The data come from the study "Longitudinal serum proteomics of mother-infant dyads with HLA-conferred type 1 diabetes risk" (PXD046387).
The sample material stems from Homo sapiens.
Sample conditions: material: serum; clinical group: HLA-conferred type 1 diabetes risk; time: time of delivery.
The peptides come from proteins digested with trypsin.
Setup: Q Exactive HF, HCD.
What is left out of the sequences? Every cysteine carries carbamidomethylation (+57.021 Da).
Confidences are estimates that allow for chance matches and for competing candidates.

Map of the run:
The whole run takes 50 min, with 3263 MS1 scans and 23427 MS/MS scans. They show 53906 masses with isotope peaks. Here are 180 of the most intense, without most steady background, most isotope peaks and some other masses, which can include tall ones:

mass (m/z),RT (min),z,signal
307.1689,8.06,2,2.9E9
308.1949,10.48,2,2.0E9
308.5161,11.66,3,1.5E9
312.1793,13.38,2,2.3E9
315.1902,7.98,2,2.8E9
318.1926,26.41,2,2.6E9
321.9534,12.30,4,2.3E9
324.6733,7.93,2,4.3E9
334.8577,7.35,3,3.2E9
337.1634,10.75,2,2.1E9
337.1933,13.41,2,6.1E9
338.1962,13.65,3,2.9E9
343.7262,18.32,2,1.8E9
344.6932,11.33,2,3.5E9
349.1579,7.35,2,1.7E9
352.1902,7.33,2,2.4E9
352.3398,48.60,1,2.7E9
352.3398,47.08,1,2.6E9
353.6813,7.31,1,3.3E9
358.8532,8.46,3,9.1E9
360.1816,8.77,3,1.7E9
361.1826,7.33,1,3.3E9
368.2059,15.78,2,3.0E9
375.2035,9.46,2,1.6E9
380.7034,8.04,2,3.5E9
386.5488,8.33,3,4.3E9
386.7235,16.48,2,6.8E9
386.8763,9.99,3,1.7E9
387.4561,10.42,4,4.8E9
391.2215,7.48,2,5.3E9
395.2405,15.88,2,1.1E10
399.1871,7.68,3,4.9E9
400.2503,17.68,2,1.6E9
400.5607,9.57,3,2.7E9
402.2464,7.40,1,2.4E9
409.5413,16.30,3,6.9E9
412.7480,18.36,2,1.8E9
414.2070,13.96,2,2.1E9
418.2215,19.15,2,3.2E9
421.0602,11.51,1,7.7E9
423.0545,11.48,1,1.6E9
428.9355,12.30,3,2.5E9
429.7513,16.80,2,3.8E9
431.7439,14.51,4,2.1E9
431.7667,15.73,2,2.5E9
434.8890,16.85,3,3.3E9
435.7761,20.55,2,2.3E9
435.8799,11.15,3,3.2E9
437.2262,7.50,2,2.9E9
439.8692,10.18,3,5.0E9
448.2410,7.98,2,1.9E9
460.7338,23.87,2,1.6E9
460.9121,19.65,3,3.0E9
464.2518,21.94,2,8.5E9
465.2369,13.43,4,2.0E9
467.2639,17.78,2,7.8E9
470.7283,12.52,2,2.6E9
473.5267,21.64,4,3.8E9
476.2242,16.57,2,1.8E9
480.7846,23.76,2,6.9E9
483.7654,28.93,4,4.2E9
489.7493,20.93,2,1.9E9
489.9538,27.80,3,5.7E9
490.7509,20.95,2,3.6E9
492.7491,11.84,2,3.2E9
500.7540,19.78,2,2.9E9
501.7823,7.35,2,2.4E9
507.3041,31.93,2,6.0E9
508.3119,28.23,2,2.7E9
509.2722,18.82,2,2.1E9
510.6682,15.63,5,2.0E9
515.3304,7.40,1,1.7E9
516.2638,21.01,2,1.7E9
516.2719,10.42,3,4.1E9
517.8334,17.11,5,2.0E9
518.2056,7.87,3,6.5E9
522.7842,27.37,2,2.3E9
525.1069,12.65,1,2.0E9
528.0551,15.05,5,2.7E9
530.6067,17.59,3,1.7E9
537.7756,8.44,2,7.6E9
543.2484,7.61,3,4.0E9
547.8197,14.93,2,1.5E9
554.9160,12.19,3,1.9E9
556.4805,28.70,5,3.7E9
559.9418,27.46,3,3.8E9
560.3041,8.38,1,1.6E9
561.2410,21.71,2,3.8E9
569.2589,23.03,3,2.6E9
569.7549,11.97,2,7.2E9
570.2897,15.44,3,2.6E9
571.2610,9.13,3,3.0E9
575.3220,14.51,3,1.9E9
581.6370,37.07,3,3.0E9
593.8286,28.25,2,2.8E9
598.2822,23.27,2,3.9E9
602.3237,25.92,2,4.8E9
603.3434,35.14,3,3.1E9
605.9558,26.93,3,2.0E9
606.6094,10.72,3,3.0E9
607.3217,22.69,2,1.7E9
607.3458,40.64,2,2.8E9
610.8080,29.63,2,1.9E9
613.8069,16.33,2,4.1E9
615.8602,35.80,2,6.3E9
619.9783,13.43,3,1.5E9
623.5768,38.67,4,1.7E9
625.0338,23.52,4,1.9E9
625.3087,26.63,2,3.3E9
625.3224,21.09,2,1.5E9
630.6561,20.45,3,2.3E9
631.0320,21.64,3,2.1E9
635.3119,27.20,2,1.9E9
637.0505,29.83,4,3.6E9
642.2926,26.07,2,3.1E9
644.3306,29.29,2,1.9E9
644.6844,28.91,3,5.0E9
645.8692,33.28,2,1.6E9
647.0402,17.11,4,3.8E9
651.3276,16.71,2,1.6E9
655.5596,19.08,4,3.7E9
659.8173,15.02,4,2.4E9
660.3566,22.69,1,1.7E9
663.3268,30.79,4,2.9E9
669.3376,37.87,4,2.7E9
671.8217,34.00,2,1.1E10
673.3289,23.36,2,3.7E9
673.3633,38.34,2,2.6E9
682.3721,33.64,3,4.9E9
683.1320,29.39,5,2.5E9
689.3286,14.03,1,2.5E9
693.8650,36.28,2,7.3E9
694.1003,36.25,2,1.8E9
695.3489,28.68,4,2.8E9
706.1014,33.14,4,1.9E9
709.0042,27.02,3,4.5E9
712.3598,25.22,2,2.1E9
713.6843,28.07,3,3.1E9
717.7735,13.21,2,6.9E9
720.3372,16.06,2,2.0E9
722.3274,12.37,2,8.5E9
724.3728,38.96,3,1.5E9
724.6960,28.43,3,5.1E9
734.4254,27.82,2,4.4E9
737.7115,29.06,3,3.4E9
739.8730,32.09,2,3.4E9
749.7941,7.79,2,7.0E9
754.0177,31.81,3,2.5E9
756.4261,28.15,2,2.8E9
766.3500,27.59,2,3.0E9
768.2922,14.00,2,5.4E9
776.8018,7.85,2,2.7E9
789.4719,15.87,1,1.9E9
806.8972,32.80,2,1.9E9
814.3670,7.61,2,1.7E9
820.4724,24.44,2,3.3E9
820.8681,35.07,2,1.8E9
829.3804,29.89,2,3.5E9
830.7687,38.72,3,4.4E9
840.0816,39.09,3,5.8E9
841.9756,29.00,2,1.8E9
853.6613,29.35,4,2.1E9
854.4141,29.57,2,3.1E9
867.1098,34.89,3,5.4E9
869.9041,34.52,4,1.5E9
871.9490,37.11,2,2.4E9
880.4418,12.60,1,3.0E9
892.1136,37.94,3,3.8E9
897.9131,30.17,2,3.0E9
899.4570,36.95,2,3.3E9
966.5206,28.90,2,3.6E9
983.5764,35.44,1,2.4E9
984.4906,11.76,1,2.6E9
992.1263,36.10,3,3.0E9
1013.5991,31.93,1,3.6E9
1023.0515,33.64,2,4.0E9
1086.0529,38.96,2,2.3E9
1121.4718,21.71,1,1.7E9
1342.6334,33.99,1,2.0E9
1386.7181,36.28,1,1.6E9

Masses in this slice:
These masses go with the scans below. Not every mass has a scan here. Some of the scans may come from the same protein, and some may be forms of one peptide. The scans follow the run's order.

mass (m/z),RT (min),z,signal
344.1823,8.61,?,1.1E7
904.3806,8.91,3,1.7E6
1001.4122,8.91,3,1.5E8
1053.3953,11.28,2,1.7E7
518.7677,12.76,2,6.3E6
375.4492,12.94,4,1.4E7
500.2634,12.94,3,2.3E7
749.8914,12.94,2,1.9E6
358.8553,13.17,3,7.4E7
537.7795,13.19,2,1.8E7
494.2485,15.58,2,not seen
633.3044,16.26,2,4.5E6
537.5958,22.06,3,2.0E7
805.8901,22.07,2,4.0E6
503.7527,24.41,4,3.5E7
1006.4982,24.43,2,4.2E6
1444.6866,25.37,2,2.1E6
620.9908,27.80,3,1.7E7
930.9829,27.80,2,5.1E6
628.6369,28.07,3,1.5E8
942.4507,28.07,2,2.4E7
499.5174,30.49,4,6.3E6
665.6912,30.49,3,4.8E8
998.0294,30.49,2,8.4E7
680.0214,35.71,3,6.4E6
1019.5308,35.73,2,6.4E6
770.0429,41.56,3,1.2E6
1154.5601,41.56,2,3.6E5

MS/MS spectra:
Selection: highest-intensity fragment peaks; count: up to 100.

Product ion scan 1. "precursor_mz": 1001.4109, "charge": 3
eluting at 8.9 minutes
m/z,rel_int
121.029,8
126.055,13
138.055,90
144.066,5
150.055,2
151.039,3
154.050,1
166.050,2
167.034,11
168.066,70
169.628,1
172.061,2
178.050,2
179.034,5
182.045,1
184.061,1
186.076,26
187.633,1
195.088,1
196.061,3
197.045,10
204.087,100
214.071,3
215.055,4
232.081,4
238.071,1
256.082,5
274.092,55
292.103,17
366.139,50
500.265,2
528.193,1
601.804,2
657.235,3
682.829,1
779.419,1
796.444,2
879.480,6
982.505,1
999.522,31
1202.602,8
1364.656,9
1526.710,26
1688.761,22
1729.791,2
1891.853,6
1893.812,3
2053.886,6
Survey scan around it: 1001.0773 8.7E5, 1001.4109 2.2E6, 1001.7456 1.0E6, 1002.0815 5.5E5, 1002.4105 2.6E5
Marked peaks: none made
Rank 1: unknown

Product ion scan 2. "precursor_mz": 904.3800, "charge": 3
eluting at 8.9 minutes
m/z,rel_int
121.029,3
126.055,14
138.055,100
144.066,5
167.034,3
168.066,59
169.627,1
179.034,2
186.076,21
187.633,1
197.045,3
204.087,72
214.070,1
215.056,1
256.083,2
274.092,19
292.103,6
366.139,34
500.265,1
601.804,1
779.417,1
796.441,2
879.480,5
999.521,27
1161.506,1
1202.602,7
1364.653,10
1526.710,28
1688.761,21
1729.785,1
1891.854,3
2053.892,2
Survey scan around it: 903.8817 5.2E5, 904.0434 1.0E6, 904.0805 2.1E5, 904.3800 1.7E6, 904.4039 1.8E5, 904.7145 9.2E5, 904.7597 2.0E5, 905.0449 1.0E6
Marked peaks: none made
Rank 1: unidentified

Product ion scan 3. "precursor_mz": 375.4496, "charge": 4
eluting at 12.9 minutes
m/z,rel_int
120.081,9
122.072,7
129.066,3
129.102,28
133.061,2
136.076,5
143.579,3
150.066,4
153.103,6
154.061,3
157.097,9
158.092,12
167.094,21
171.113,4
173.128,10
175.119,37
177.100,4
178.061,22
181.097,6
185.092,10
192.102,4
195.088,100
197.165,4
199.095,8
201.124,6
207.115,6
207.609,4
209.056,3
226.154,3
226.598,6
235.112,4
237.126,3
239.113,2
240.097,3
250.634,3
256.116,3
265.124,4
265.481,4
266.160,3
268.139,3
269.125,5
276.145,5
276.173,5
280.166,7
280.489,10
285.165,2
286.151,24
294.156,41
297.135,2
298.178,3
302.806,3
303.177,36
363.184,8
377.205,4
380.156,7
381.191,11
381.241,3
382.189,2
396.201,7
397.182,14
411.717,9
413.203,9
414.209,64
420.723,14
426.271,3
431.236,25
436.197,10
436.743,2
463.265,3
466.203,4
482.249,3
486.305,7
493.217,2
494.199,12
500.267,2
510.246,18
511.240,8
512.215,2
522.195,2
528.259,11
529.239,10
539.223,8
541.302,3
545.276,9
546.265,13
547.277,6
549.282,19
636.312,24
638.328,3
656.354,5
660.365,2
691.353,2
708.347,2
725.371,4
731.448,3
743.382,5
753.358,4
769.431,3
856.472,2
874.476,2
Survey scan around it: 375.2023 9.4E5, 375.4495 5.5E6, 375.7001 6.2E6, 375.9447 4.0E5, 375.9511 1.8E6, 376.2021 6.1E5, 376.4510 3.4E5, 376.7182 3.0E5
Marked peaks: 175.119 (y1 +R) | 303.177 (y2 +Q) | 431.236 (y3 +Q) | 546.265 (y4 +D) | 195.088 (b2 +GH) | 294.156 (b3 +V) | 381.191 (b4 +S) | 528.259 (b5 +F) | 656.354 (b6 +K) | 377.205 (b7^2 +P) | 420.723 (b8^2 +S) | 158.092 (y1-NH3) | 285.165 (y2-H2O) | 286.151 (y2-NH3) | 143.579 (y2-NH3^2) | 414.209 (y3-NH3) | 207.609 (y3-NH3^2) | 529.239 (y4-NH3) | 265.124 (y4-NH3^2) | 276.145 (b3-H2O) | 363.184 (b4-H2O) | 510.246 (b5-H2O) | 411.717 (b8-H2O^2) | 167.094 (a2) | 266.160 (a3) | 500.267 (p^3) | 157.097 (PS-CO internal) | 173.128 (SL-CO internal) | 185.092 (PS internal) | 201.124 (SL internal) | 226.154 (KP internal) | 276.173 (FK internal) | 280.166 (PSL-H2O internal) | 298.178 (PSL internal) | 413.203 (PSLD internal) | 426.271 (KPSL internal) | 120.081 (Imm-F)
Rank 1: GHVSFKPSLDQQR, 99%
Protein: Inter-alpha-trypsin inhibitor heavy chain H3 (ITIH3, Q06033)

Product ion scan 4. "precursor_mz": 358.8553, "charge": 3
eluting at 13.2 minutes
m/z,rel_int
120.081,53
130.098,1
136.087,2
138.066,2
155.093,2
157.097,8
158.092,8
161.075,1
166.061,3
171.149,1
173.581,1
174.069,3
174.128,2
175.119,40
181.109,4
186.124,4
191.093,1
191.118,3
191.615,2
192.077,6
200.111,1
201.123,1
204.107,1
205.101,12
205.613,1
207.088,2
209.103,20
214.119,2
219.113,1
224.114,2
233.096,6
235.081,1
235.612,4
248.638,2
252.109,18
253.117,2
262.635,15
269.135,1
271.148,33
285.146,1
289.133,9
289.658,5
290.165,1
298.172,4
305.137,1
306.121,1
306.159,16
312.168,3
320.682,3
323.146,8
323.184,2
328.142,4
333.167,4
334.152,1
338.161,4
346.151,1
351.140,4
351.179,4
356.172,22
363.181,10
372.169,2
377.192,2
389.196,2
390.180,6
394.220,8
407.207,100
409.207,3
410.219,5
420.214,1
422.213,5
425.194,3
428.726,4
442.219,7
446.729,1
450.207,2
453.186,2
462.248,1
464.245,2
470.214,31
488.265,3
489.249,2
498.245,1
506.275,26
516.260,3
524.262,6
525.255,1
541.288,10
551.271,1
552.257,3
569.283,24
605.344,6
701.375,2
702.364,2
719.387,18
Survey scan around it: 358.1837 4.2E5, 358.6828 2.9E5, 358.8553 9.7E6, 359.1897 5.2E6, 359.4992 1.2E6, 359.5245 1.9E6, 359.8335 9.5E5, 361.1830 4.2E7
Marked peaks: 175.119 (y1 +R) | 306.159 (y2 +M) | 407.207 (y3 +T) | 204.107 (y3^2) | 506.275 (y4 +V) | 605.344 (y5 +V) | 719.387 (y6 +N) | 428.726 (y7^2 +H) | 464.245 (y8^2 +A) | 219.113 (b2 +FA) | 356.172 (b3 +H) | 470.214 (b4 +N) | 235.612 (b4^2) | 569.283 (b5 +V) | 285.146 (b5^2) | 158.092 (y1-NH3) | 289.133 (y2-NH3) | 389.196 (y3-H2O) | 390.180 (y3-NH3) | 488.265 (y4-H2O) | 489.249 (y4-NH3) | 701.375 (y6-H2O) | 702.364 (y6-NH3) | 420.214 (y7-NH3^2) | 338.161 (b3-H2O) | 453.186 (b4-NH3) | 551.271 (b5-H2O) | 552.257 (b5-NH3) | 191.118 (a2) | 442.219 (a4) | 541.288 (a5) | 181.109 (AH-CO internal) | 186.124 (NV-CO internal) | 201.123 (VT internal) | 205.101 (TM-CO internal) | 209.103 (AH internal) | 214.119 (NV internal) | 224.114 (HN-CO internal) | 233.096 (TM internal) | 252.109 (HN internal) | 323.146 (AHN internal) | 351.179 (HNV internal) | 422.213 (AHNV internal) | 120.081 (Imm-F)
Rank 1: FAHNVVTMR, 99%
Protein: Inter-alpha-trypsin inhibitor heavy chain H3 (ITIH3, Q06033)

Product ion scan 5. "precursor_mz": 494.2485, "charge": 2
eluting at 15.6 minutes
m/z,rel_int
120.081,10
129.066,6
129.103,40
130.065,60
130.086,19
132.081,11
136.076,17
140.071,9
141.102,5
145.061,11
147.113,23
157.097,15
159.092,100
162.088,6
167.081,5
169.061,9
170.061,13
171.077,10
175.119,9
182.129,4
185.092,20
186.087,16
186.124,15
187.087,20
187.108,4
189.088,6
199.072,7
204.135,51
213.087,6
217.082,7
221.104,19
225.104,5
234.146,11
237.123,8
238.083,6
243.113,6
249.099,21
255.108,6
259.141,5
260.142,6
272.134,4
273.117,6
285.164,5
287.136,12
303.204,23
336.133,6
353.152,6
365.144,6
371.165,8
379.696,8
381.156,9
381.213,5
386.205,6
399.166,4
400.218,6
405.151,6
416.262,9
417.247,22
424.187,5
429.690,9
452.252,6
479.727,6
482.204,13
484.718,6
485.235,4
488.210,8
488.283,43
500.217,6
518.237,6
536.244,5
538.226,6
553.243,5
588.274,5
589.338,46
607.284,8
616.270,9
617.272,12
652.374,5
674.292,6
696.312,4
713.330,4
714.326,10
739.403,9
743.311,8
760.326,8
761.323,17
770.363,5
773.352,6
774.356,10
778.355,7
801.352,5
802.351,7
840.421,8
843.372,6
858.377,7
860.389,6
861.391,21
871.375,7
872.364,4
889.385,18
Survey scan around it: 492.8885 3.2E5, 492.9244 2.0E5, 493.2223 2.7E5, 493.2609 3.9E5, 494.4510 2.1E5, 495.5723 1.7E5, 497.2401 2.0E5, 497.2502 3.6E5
Marked peaks: 147.113 (y1 +K) | 204.135 (y2 +G) | 303.204 (y3 +V) | 417.247 (y4 +N) | 488.283 (y5 +A) | 213.087 (b2 +[Glu->pyro-Glu]-ET) | 399.166 (b3 +W) | 500.217 (b4 +T) | 129.103 (y1-H2O) | 130.086 (y1-NH3) | 186.124 (y2-H2O) | 187.108 (y2-NH3) | 400.218 (y4-NH3) | 379.696 (y7-NH3^2) | 381.156 (b3-H2O) | 482.204 (b4-H2O) | 553.243 (b5-H2O) | 185.092 (a2) | 287.136 (TAN internal) | 386.205 (TANV internal) | 159.092 (Imm-W)
Rank 1: [Glu->pyro-Glu]-ETWTANVGK, 75% or none of these, 25%
Protein: Prothrombin (F2, P00734), if the peptide is right

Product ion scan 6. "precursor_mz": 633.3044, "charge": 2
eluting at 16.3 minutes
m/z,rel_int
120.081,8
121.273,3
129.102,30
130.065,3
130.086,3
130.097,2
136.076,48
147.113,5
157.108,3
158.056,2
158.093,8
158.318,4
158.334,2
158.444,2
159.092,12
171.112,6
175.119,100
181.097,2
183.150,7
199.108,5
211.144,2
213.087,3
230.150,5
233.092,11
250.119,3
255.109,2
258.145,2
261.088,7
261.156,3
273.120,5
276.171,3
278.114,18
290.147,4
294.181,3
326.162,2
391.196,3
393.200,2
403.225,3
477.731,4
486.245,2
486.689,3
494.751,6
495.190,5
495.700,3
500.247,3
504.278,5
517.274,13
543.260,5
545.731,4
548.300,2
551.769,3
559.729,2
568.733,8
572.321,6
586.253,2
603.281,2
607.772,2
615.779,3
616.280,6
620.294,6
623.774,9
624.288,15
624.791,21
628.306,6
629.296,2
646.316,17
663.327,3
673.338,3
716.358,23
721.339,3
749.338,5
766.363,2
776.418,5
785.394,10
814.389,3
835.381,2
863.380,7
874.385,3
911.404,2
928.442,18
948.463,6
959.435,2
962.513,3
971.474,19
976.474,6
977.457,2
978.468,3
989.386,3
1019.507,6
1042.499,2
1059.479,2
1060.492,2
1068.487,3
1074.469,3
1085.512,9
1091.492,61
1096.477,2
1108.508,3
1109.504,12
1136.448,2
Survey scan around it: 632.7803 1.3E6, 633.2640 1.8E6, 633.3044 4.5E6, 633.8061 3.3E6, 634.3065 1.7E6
Marked peaks: 175.119 (y1 +R) | 290.147 (y2 +D) | 517.274 (y4 +NL) | 646.316 (y5 +E) | 494.751 (y7^2 +WR) | 551.769 (y8^2 +N) | 278.114 (b2 +YN) | 620.294 (b4 +WR) | 749.338 (b5 +E) | 863.380 (b6 +N) | 1091.492 (b8 +LD) | 157.108 (y1-H2O) | 158.093 (y1-NH3) | 273.120 (y2-NH3) | 500.247 (y4-NH3) | 628.306 (y5-H2O) | 629.296 (y5-NH3) | 785.394 (y6-NH3) | 393.200 (y6-NH3^2) | 971.474 (y7-NH3) | 1085.512 (y8-NH3) | 543.260 (y8-NH3^2) | 261.088 (b2-NH3) | 959.435 (b7-NH3) | 1074.469 (b8-NH3) | 250.119 (a2) | 721.339 (a5) | 835.381 (a6) | 624.791 (p-NH3^2) | 136.076 (Imm-Y) | 159.092 (Imm-W)
Rank 1: YNWRENLDR, 99%
Protein: Prothrombin (F2, P00734)

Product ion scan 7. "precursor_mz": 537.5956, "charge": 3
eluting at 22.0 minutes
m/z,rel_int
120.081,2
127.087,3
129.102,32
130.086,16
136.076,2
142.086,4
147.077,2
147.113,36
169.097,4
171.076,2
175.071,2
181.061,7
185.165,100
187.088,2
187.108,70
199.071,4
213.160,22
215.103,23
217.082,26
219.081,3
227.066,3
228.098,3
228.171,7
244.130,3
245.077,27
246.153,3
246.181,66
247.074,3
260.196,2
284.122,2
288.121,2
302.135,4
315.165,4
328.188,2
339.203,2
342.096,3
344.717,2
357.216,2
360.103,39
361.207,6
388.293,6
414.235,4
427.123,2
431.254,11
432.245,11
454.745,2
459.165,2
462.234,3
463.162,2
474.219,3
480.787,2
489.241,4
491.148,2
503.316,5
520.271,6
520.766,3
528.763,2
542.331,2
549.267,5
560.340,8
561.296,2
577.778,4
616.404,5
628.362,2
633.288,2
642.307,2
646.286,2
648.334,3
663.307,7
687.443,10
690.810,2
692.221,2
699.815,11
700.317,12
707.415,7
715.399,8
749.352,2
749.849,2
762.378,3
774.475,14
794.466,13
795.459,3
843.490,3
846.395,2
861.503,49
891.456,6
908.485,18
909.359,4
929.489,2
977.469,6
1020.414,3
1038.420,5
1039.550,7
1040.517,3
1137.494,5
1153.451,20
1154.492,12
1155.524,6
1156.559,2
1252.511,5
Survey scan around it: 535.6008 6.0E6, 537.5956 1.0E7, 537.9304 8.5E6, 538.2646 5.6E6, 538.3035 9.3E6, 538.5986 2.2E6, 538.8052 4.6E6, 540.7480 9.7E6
Marked peaks: 147.113 (y1 +K) | 246.181 (y2 +V) | 361.207 (y3 +D) | 432.245 (y4 +A) | 560.340 (y5 +K) | 707.415 (y6 +F) | 908.485 (y8 +NS) | 454.745 (y8^2) | 520.271 (y9^2 +M) | 577.778 (y10^2 +D) | 642.307 (y11^2 +E) | 699.815 (y12^2 +D) | 749.352 (y13^2 +V) | 213.160 (b2 +LV) | 328.188 (b3 +D) | 129.102 (y1-H2O) | 130.086 (y1-NH3) | 228.171 (y2-H2O) | 414.235 (y4-H2O) | 542.331 (y5-H2O) | 891.456 (y8-NH3) | 633.288 (y11-H2O^2) | 690.810 (y12-H2O^2) | 185.165 (a2) | 315.165 (KAD internal) | 342.096 (DED-H2O internal) | 360.103 (DED internal) | 462.234 (FKAD internal) | 491.148 (DEDM internal) | 120.081 (Imm-F) | 700.317 (y12^2 iso1) | 749.849 (y13^2 iso1)
Rank 1: LVDEDMNSFKADVK, 99%
Protein: Inter-alpha-trypsin inhibitor heavy chain H3 (ITIH3, Q06033)

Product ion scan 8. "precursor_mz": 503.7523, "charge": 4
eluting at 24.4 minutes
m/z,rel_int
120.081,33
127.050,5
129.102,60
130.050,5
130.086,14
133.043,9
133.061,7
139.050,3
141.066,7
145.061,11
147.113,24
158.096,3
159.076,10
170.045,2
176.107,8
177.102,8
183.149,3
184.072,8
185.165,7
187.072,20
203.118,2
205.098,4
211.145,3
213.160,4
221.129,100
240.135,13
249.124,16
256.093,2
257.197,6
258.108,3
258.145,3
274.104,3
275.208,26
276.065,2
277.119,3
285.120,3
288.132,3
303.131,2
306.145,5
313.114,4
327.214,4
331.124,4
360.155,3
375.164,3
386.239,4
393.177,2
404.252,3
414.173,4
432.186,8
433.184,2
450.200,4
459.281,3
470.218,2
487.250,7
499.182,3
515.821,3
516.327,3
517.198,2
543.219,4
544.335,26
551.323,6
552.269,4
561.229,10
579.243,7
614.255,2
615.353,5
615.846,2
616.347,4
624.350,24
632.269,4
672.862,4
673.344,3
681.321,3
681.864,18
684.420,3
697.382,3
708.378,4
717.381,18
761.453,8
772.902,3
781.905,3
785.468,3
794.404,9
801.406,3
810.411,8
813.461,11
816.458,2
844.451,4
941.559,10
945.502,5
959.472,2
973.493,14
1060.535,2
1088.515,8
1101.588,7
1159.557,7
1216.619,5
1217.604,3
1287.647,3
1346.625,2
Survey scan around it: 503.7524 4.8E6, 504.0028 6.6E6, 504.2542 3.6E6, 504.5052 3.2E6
Marked peaks: 147.113 (y1 +K) | 275.208 (y2 +K) | 404.252 (y3 +E) | 551.323 (y4 +F) | 761.453 (y6 +PL) | 459.281 (y7^2 +R) | 515.821 (y8^2 +L) | 544.335 (y9^2 +G) | 624.350 (y10^2 +C) | 681.864 (y11^2 +D) | 717.381 (y12^2 +A) | 781.905 (y13^2 +E) | 810.411 (y14^2 +G) | 249.124 (b2 +TF) | 306.145 (b3 +G) | 393.177 (b4 +S) | 450.200 (b5 +G) | 579.243 (b6 +E) | 129.102 (y1-H2O) | 130.086 (y1-NH3) | 257.197 (y2-H2O) | 386.239 (y3-H2O) | 672.862 (y11-H2O^2) | 673.344 (y11-NH3^2) | 708.378 (y12-H2O^2) | 772.902 (y13-H2O^2) | 801.406 (y14-H2O^2) | 288.132 (b3-H2O) | 375.164 (b4-H2O) | 432.186 (b5-H2O) | 561.229 (b6-H2O) | 632.269 (b7-H2O) | 221.129 (a2) | 127.050 (GS-H2O internal) | 145.061 (GS internal) | 159.076 (GE-CO internal) | 177.102 (FG-CO internal) | 183.149 (PL-CO internal) | 187.072 (GE internal) | 205.098 (FG internal) | 211.145 (PL internal) | 240.135 (EK-H2O internal) | 256.093 (SGE-H2O internal) | 258.108 (GEA internal) | 258.145 (EK internal) | 274.104 (SGE internal) | 276.065 (DC internal) | 277.119 (FE internal) | 327.214 (GLR internal) | 331.124 (GSGE internal) | 615.353 (PLFEK internal) | 120.081 (Imm-F) | 133.043 (Imm-C(cam))
Rank 1: TFGSGEADCGLRPLFEKK, 99%
Protein: Prothrombin (F2, P00734)

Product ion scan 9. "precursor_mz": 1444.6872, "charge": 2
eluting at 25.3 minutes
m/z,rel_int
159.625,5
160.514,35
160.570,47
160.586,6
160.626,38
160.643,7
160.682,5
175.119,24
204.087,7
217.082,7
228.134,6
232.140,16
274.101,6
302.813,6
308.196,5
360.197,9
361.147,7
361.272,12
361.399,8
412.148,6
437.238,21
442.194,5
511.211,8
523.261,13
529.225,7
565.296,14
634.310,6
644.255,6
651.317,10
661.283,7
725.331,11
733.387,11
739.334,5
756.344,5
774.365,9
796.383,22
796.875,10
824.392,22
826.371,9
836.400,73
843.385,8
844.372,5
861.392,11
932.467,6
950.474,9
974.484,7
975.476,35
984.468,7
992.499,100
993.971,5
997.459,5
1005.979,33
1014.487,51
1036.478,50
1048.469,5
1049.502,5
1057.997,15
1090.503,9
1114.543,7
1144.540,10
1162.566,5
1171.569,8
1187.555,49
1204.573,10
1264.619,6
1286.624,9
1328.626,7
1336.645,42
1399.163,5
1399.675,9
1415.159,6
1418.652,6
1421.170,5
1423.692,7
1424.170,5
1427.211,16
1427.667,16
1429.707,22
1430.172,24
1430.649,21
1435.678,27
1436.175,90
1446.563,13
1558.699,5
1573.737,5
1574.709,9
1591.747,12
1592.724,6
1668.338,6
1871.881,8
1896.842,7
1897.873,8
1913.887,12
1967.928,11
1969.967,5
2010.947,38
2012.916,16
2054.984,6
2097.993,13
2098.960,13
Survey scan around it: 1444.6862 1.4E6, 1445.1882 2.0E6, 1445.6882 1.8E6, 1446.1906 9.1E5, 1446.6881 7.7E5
Marked peaks: 175.119 (y1 +R) | 232.140 (y2 +G) | 360.197 (y3 +Q) | 523.261 (y4 +Y) | 651.317 (y5 +Q) | 836.400 (y7 +GQ) | 992.499 (y8 +R) | 1204.573 (y10 +PD) | 1591.747 (y13 +QCV) | 796.383 (y13^2) | 1014.487 (y17^2) | 1057.997 (y18^2 +S) | 1114.543 (y19^2 +L) | 1171.569 (y20^2 +N) | 1264.619 (y22^2 +SV) | 1336.645 (y24^2 +GS) | 217.082 (b2 +SE) | 274.101 (b3 +G) | 661.283 (b7) | 774.365 (b8 +L) | 861.392 (b9 +S) | 1896.842 (b18) | 975.476 (y8-NH3) | 1090.503 (y9-NH3) | 1187.555 (y10-NH3) | 1286.624 (y11-NH3) | 1573.737 (y13-H2O) | 1574.709 (y13-NH3) | 1913.887 (y16-NH3) | 2010.947 (y17-NH3) | 1005.979 (y17-NH3^2) | 2097.993 (y18-NH3) | 1049.502 (y18-NH3^2) | 1162.566 (y20-H2O^2) | 529.225 (b6-H2O) | 644.255 (b7-NH3) | 756.344 (b8-H2O) | 843.385 (b9-H2O) | 844.372 (b9-NH3) | 1435.678 (p-H2O^2) | 1436.175 (p-NH3^2) | 228.134 (NL internal) | 308.196 (PPL internal) | 437.238 (PPLE internal) | 565.296 (PPLEQ internal) | 725.331 (PPLEQC internal)
Rank 1: SEGSSVNLSPPLEQCVPDRGQQYQGR, 99%
Protein: Prothrombin (F2, P00734)

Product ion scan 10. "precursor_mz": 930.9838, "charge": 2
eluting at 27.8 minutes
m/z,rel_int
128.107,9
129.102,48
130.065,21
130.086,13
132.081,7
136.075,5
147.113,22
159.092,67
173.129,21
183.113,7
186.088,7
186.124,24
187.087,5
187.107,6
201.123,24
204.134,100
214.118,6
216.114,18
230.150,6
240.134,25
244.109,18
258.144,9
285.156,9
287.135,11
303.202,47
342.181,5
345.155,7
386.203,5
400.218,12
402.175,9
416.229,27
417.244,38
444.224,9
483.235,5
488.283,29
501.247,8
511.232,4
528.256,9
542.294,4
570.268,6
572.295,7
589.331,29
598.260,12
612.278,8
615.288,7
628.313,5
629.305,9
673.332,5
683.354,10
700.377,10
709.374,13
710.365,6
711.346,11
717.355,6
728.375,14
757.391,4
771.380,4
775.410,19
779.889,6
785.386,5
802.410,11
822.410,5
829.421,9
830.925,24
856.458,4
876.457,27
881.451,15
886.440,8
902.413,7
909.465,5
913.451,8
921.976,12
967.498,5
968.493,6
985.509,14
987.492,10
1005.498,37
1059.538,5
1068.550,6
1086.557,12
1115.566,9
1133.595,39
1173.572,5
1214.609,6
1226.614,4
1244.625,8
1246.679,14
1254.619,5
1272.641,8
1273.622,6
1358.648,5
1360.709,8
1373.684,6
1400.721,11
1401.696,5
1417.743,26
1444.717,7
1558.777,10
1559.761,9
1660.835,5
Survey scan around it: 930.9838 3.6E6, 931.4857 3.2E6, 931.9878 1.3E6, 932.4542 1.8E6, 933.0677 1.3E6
Marked peaks: 147.113 (y1 +K) | 204.134 (y2 +G) | 303.202 (y3 +V) | 417.244 (y4 +N) | 488.283 (y5 +A) | 589.331 (y6 +T) | 775.410 (y7 +W) | 876.457 (y8 +T) | 1005.498 (y9 +E) | 1133.595 (y10 +K) | 1246.679 (y11 +L) | 1417.743 (y13 +GN) | 709.374 (y13^2) | 802.410 (y14^2 +W) | 1660.835 (y15 +G) | 830.925 (y15^2) | 881.451 (y16^2 +T) | 201.123 (b2 +VT) | 258.144 (b3 +G) | 444.224 (b4 +W) | 501.247 (b5 +G) | 615.288 (b6 +N) | 728.375 (b7 +L) | 985.509 (b9 +KE) | 1086.557 (b10 +T) | 1272.641 (b11 +W) | 1373.684 (b12 +T) | 1444.717 (b13 +A) | 1558.777 (b14 +N) | 779.889 (b14^2) | 829.421 (b15^2 +V) | 129.102 (y1-H2O) | 130.086 (y1-NH3) | 186.124 (y2-H2O) | 187.107 (y2-NH3) | 400.218 (y4-NH3) | 987.492 (y9-H2O) | 1400.721 (y13-NH3) | 700.377 (y13-H2O^2) | 822.410 (y15-NH3^2) | 183.113 (b2-H2O) | 240.134 (b3-H2O) | 483.235 (b5-H2O) | 598.260 (b6-NH3) | 710.365 (b7-H2O) | 711.346 (b7-NH3) | 967.498 (b9-H2O) | 1068.550 (b10-H2O) | 1254.619 (b11-H2O) | 628.313 (b11-NH3^2) | 173.129 (a2) | 230.150 (a3) | 416.229 (a4) | 921.976 (p-H2O^2) | 186.088 (AN internal) | 214.118 (NV internal) | 216.114 (GW-CO internal) | 244.109 (GW internal) | 285.156 (GNL internal) | 287.135 (TAN internal) | 345.155 (TGW internal) | 386.203 (TANV internal) | 402.175 (TGWG internal) | 159.092 (Imm-W) | 968.493 (b9-H2O iso1)
Rank 1: VTGWGNLKETWTANVGK, 99%
Protein: Prothrombin (F2, P00734)

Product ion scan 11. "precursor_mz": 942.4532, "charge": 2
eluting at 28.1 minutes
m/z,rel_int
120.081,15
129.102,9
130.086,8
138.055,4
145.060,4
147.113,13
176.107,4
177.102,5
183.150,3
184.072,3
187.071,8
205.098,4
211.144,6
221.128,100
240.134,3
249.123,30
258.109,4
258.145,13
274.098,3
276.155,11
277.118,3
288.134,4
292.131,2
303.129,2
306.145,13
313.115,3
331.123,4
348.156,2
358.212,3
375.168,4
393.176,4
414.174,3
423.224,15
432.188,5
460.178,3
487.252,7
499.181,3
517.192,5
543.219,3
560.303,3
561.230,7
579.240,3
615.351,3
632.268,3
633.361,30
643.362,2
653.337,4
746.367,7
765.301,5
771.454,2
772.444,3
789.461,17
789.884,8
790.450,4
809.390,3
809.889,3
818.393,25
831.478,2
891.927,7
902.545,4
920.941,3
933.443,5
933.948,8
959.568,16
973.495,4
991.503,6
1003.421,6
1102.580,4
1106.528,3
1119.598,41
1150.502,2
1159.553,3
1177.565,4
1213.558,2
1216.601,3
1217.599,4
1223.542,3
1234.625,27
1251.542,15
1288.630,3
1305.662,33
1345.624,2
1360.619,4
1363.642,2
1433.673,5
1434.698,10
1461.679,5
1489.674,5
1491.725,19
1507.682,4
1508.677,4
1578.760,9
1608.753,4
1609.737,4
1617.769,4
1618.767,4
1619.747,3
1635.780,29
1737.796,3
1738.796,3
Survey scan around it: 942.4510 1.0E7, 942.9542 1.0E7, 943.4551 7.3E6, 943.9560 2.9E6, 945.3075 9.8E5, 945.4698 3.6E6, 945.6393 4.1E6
Compared with scan 8, the neutral mass is about 128.09 Da lighter. Shared peaks include that scan's b2, b3, b4, b6 and y1. Shifted by that mass, divided by the ion's charge: that scan's y3 to 276.155 (y2 here), y4 to 423.224 (y3 here), y6 to 633.361 (y5 here), y10^2 to 560.303 (y9^2 here), y12^2 to 653.337 (y11^2 here).
Marked peaks: 147.113 (y1 +K) | 276.155 (y2 +E) | 423.224 (y3 +F) | 633.361 (y5 +PL) | 789.461 (y6 +R) | 902.545 (y7 +L) | 959.568 (y8 +G) | 1119.598 (y9 +C) | 560.303 (y9^2) | 1234.625 (y10 +D) | 1305.662 (y11 +A) | 653.337 (y11^2) | 1434.698 (y12 +E) | 1491.725 (y13 +G) | 746.367 (y13^2) | 1578.760 (y14 +S) | 789.884 (y14^2) | 1635.780 (y15 +G) | 818.393 (y15^2) | 891.927 (y16^2 +F) | 249.123 (b2 +TF) | 306.145 (b3 +G) | 393.176 (b4 +S) | 579.240 (b6 +GE) | 765.301 (b8 +AD) | 1251.542 (b12) | 1461.679 (b14 +PL) | 1608.753 (b15 +F) | 1737.796 (b16 +E) | 129.102 (y1-H2O) | 130.086 (y1-NH3) | 258.145 (y2-H2O) | 615.351 (y5-H2O) | 771.454 (y6-H2O) | 1102.580 (y9-NH3) | 1217.599 (y10-NH3) | 1288.630 (y11-NH3) | 1617.769 (y15-H2O) | 809.390 (y15-H2O^2) | 288.134 (b3-H2O) | 375.168 (b4-H2O) | 432.188 (b5-H2O) | 561.230 (b6-H2O) | 632.268 (b7-H2O) | 221.128 (a2) | 1223.542 (a12) | 933.443 (p-H2O^2) | 145.060 (GS internal) | 177.102 (FG-CO internal) | 183.150 (PL-CO internal) | 187.071 (GE internal) | 205.098 (FG internal) | 211.144 (PL internal) | 258.109 (GEA internal) | 277.118 (FE internal) | 292.131 (FGS internal) | 331.123 (GSGE internal) | 358.212 (PLF internal) | 487.252 (PLFE internal) | 120.081 (Imm-F) | 809.889 (y15-H2O^2 iso1) | 933.948 (p-H2O^2 iso1) | 1618.767 (y15-H2O iso1) | 1738.796 (b16 iso1)
Rank 1: TFGSGEADCGLRPLFEK, 99%
Protein: Prothrombin (F2, P00734)

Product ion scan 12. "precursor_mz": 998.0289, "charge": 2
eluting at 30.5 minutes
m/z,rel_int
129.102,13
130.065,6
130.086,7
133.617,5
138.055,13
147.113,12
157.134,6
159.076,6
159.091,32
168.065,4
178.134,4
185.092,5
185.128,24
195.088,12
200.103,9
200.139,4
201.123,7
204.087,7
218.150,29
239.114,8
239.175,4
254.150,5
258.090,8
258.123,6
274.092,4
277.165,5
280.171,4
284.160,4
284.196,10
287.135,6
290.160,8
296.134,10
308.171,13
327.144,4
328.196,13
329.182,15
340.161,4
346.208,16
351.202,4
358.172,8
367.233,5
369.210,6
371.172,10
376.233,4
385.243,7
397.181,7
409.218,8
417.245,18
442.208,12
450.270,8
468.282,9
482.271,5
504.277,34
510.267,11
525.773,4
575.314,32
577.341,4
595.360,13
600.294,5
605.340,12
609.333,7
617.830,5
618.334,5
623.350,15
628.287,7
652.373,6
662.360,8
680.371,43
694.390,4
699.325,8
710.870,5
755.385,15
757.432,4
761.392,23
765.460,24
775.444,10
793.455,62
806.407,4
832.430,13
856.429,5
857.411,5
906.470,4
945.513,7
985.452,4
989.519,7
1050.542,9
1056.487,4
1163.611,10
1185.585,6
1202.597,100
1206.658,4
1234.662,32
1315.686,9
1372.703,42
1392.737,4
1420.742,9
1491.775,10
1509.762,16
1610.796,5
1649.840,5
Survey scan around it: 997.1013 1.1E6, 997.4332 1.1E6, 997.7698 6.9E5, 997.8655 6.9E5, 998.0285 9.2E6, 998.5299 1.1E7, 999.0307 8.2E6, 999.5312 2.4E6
Marked peaks: 147.113 (y1 +K) | 218.150 (y2 +A) | 346.208 (y3 +Q) | 417.245 (y4 +A) | 504.277 (y5 +S) | 575.314 (y6 +A) | 761.392 (y7 +W) | 832.430 (y8 +A) | 945.513 (y9 +L) | 1202.597 (y11 +PC) | 1315.686 (y12 +L) | 1372.703 (y13 +G) | 1509.762 (y14 +H) | 755.385 (y14^2) | 1610.796 (y15 +T) | 856.429 (y16^2 +T) | 185.128 (b2 +LA) | 284.196 (b3 +V) | 385.243 (b4 +T) | 623.350 (b6 +TH) | 680.371 (b7 +G) | 793.455 (b8 +L) | 1050.542 (b10 +PC) | 525.773 (b10^2) | 1234.662 (b12 +LA) | 617.830 (b12^2) | 1420.742 (b13 +W) | 710.870 (b13^2) | 1491.775 (b14 +A) | 1649.840 (b16 +SA) | 129.102 (y1-H2O) | 130.086 (y1-NH3) | 200.139 (y2-H2O) | 201.123 (y2-NH3) | 328.196 (y3-H2O) | 329.182 (y3-NH3) | 367.233 (b4-H2O) | 468.282 (b5-H2O) | 605.340 (b6-H2O) | 662.360 (b7-H2O) | 775.444 (b8-H2O) | 157.134 (a2) | 652.373 (a7) | 765.460 (a8) | 1206.658 (a12) | 1392.737 (a13) | 989.519 (p-NH3^2) | 159.076 (AS internal) | 195.088 (HG internal) | 200.103 (AQ internal) | 239.114 (TH internal) | 258.090 (PC internal) | 258.123 (AW internal) | 287.135 (SAQ internal) | 296.134 (THG internal) | 308.171 (HGL internal) | 340.161 (TTH internal) | 358.172 (ASAQ internal) | 371.172 (LPC internal) | 397.181 (TTHG internal) | 409.218 (THGL internal) | 442.208 (PCLA internal) | 628.287 (PCLAW internal) | 699.325 (PCLAWA internal) | 159.091 (Imm-W) | 618.334 (b12^2 iso1)
Rank 1: LAVTTHGLPCLAWASAQAK, 99%
Protein: Prothrombin (F2, P00734)

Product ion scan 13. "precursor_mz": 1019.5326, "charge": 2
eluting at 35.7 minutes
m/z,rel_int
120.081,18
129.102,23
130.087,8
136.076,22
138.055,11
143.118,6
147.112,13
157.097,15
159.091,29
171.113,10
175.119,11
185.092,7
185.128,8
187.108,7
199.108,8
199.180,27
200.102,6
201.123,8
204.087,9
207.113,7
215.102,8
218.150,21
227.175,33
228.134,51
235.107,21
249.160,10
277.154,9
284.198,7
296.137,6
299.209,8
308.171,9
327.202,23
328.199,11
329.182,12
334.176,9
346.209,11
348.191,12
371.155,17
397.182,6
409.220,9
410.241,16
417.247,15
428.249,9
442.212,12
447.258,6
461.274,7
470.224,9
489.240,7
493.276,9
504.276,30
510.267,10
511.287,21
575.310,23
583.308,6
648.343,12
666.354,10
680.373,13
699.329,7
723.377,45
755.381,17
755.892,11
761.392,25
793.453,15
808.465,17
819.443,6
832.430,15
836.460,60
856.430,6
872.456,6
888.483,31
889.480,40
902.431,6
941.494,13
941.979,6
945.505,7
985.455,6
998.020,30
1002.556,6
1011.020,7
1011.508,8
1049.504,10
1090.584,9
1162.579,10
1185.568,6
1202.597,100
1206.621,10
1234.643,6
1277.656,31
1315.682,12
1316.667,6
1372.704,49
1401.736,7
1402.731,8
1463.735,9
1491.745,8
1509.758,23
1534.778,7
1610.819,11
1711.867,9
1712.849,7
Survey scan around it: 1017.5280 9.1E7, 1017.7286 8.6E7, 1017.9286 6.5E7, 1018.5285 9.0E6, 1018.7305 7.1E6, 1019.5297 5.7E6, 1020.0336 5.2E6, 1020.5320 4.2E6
Against scan 12, this peptide measures about 43.01 Da heavier. Shared peaks include that scan's y9, y11, y12, y13, y14, y14^2, y15 and y16^2. Shifted by that mass: that scan's b2 to 228.134, b3 to 327.202, b4 to 428.249, b6 to 666.354, b7 to 723.377.
Marked peaks: 147.112 (y1 +K) | 218.150 (y2 +A) | 346.209 (y3 +Q) | 417.247 (y4 +A) | 504.276 (y5 +S) | 575.310 (y6 +A) | 761.392 (y7 +W) | 832.430 (y8 +A) | 945.505 (y9 +L) | 1202.597 (y11 +PC) | 1315.682 (y12 +L) | 1372.704 (y13 +G) | 1509.758 (y14 +H) | 755.381 (y14^2) | 1610.819 (y15 +T) | 1711.867 (y16 +T) | 856.430 (y16^2) | 157.097 (b1 +[Carbamyl]-L) | 228.134 (b2 +A) | 327.202 (b3 +V) | 428.249 (b4 +T) | 666.354 (b6 +TH) | 723.377 (b7 +G) | 836.460 (b8 +L) | 1206.621 (b11 +PCL) | 1277.656 (b12 +A) | 1463.735 (b13 +W) | 1534.778 (b14 +A) | 130.087 (y1-NH3) | 201.123 (y2-NH3) | 328.199 (y3-H2O) | 329.182 (y3-NH3) | 1185.568 (y11-NH3) | 1491.745 (y14-H2O) | 410.241 (b4-H2O) | 511.287 (b5-H2O) | 648.343 (b6-H2O) | 129.102 (a1) | 299.209 (a3) | 808.465 (a8) | 1011.020 (p-NH3^2) | 143.118 (AV-CO internal) | 171.113 (AV internal) | 185.128 (LA internal) | 200.102 (AQ internal) | 296.137 (THG internal) | 308.171 (HGL internal) | 397.182 (TTHG internal) | 409.220 (THGL internal) | 442.212 (PCLA internal) | 699.329 (PCLAWA internal) | 159.091 (Imm-W)
Rank 1: [Carbamyl]-LAVTTHGLPCLAWASAQAK, 85% or none of these, 15%
Protein: Prothrombin (F2, P00734)

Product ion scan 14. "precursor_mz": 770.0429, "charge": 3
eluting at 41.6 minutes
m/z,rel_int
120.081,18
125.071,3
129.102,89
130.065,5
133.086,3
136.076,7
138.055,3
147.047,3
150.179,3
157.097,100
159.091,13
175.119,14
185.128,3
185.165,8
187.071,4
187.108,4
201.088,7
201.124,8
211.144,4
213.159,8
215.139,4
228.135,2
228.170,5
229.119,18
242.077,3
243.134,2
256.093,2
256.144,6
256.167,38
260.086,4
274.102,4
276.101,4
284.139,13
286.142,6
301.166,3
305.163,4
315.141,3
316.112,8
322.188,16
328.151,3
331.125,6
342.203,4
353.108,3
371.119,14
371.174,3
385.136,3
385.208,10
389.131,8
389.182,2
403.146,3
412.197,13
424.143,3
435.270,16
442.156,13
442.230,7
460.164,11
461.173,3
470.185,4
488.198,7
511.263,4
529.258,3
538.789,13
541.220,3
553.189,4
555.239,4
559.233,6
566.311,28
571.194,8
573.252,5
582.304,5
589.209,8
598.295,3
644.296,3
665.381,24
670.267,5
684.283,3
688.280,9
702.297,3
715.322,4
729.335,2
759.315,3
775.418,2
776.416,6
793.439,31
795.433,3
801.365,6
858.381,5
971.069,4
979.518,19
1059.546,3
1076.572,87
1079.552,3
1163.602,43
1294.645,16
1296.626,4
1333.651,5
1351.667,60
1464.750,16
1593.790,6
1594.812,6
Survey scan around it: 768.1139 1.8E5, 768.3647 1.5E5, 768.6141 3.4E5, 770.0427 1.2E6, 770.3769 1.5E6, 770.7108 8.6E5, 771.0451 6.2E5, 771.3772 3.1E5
Marked peaks: 175.119 (y1 +R) | 322.188 (y2 +F) | 435.270 (y3 +L) | 566.311 (y4 +M) | 665.381 (y5 +V) | 793.439 (y6 +Q) | 979.518 (y7 +W) | 1076.572 (y8 +P) | 538.789 (y8^2) | 1163.602 (y9 +S) | 582.304 (y9^2) | 1294.645 (y10 +M) | 1351.667 (y11 +G) | 1464.750 (y12 +I) | 1593.790 (y13 +E) | 157.097 (b1 +[Carbamyl]-I) | 256.167 (b2 +V) | 385.208 (b3 +E) | 442.230 (b4 +G) | 529.258 (b5 +S) | 715.322 (b7 +DA) | 305.163 (y2-NH3) | 776.416 (y6-NH3) | 1059.546 (y8-NH3) | 1333.651 (y11-H2O) | 129.102 (a1) | 228.170 (a2) | 187.071 (EG internal) | 201.088 (AE internal) | 201.124 (VE-CO internal) | 215.139 (EI-CO internal) | 228.135 (QV internal) | 229.119 (VE internal) | 242.077 (GSD-H2O internal) | 243.134 (EI internal) | 256.093 (EGS-H2O internal) | 256.144 (PW-CO internal) | 260.086 (GSD internal) | 274.102 (EGS internal) | 276.101 (GMS internal) | 284.139 (PW internal) | 286.142 (VEG internal) | 316.112 (DAE internal) | 331.125 (GSDA internal) | 371.174 (SPW internal) | 389.131 (EGSD internal) | 389.182 (IGMS internal) | 403.146 (SDAE internal) | 412.197 (PWQ internal) | 511.263 (PWQV internal) | 120.081 (Imm-F) | 159.091 (Imm-W)
Rank 1: [Carbamyl]-IVEGSDAEIGMSPWQVMLFR, 90%
Protein: Prothrombin (F2, P00734)

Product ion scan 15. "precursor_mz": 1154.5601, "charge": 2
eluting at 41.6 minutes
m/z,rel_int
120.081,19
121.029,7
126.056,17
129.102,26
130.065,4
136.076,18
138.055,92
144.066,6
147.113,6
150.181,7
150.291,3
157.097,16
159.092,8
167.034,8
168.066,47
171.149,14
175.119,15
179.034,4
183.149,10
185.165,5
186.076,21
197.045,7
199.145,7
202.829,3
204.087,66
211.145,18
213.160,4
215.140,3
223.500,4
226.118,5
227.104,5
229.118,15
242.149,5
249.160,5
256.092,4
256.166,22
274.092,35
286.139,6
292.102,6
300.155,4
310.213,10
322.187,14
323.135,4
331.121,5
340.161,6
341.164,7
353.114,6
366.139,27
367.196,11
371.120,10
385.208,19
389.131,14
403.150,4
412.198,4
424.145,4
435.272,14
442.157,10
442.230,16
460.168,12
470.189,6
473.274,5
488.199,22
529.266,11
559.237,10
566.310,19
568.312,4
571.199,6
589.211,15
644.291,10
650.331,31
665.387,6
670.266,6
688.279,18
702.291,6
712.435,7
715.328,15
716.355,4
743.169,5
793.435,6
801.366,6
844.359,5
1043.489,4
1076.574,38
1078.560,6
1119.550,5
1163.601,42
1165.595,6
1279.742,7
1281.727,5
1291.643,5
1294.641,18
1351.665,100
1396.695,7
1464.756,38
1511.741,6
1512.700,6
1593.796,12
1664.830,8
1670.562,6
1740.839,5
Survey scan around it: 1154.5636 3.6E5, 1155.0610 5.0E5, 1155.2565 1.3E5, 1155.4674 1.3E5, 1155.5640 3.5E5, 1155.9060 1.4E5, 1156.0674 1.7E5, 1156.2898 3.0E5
Same neutral mass as scan 14, at another charge and at about the same time. The peaks in common include scan 14's y5, y6, y8, y9, y10, y11, y12 and y13.
Marked peaks: 175.119 (y1 +R) | 322.187 (y2 +F) | 435.272 (y3 +L) | 566.310 (y4 +M) | 665.387 (y5 +V) | 793.435 (y6 +Q) | 1076.574 (y8 +PW) | 1163.601 (y9 +S) | 1294.641 (y10 +M) | 1351.665 (y11 +G) | 1464.756 (y12 +I) | 1593.796 (y13 +E) | 1664.830 (y14 +A) | 157.097 (b1 +[Carbamyl]-I) | 256.166 (b2 +V) | 385.208 (b3 +E) | 442.230 (b4 +G) | 529.266 (b5 +S) | 644.291 (b6 +D) | 715.328 (b7 +A) | 844.359 (b8 +E) | 367.196 (b3-H2O) | 129.102 (a1) | 286.139 (VEG internal) | 300.155 (EIG internal) | 389.131 (EGSD internal) | 412.198 (PWQ internal) | 120.081 (Imm-F) | 159.092 (Imm-W)
Rank 1: [Carbamyl]-IVEGSDAEIGMSPWQVMLFR, 90%
Protein: Prothrombin (F2, P00734)

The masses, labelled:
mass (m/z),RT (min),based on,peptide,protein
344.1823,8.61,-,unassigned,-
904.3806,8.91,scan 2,unassigned,-
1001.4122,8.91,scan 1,unassigned,-
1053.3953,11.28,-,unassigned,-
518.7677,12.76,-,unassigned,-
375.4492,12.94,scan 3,GHVSFKPSLDQQR,ITIH3
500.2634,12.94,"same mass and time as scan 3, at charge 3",GHVSFKPSLDQQR,ITIH3
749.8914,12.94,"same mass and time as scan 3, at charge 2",GHVSFKPSLDQQR,ITIH3
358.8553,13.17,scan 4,FAHNVVTMR,ITIH3
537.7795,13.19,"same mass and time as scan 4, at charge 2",FAHNVVTMR,ITIH3
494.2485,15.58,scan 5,[Glu->pyro-Glu]-ETWTANVGK (uncertain),"F2, if the peptide is right"
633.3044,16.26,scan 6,YNWRENLDR,F2
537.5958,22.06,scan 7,LVDEDMNSFKADVK,ITIH3
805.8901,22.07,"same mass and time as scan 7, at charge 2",LVDEDMNSFKADVK,ITIH3
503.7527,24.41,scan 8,TFGSGEADCGLRPLFEKK,F2
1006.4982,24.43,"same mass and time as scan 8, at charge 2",TFGSGEADCGLRPLFEKK,F2
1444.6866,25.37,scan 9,SEGSSVNLSPPLEQCVPDRGQQYQGR,F2
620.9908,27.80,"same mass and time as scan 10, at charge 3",VTGWGNLKETWTANVGK,F2
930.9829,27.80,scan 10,VTGWGNLKETWTANVGK,F2
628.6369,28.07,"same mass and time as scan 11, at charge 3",TFGSGEADCGLRPLFEK,F2
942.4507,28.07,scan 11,TFGSGEADCGLRPLFEK,F2
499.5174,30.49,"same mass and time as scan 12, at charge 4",LAVTTHGLPCLAWASAQAK,F2
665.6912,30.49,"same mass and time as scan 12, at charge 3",LAVTTHGLPCLAWASAQAK,F2
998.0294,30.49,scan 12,LAVTTHGLPCLAWASAQAK,F2
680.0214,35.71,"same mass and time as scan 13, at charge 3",[Carbamyl]-LAVTTHGLPCLAWASAQAK,F2
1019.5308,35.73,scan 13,[Carbamyl]-LAVTTHGLPCLAWASAQAK,F2
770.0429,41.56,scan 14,[Carbamyl]-IVEGSDAEIGMSPWQVMLFR,F2
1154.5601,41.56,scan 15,[Carbamyl]-IVEGSDAEIGMSPWQVMLFR,F2

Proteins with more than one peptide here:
- Scans 3, 4 and 7: 3 peptides of Inter-alpha-trypsin inhibitor heavy chain H3 (ITIH3, Q06033). These scans cover residues 58-66, 222-234 and 507-520 of its 890 residues.
- Scans 6, 8, 9, 10, 11, 12, 13, 14 and 15: 7 peptides of Prothrombin (F2, P00734). These scans cover residues 199-243, 328-345, 364-383, 453-461 and 501-517 of its 622 residues. Scan 5 may belong here too.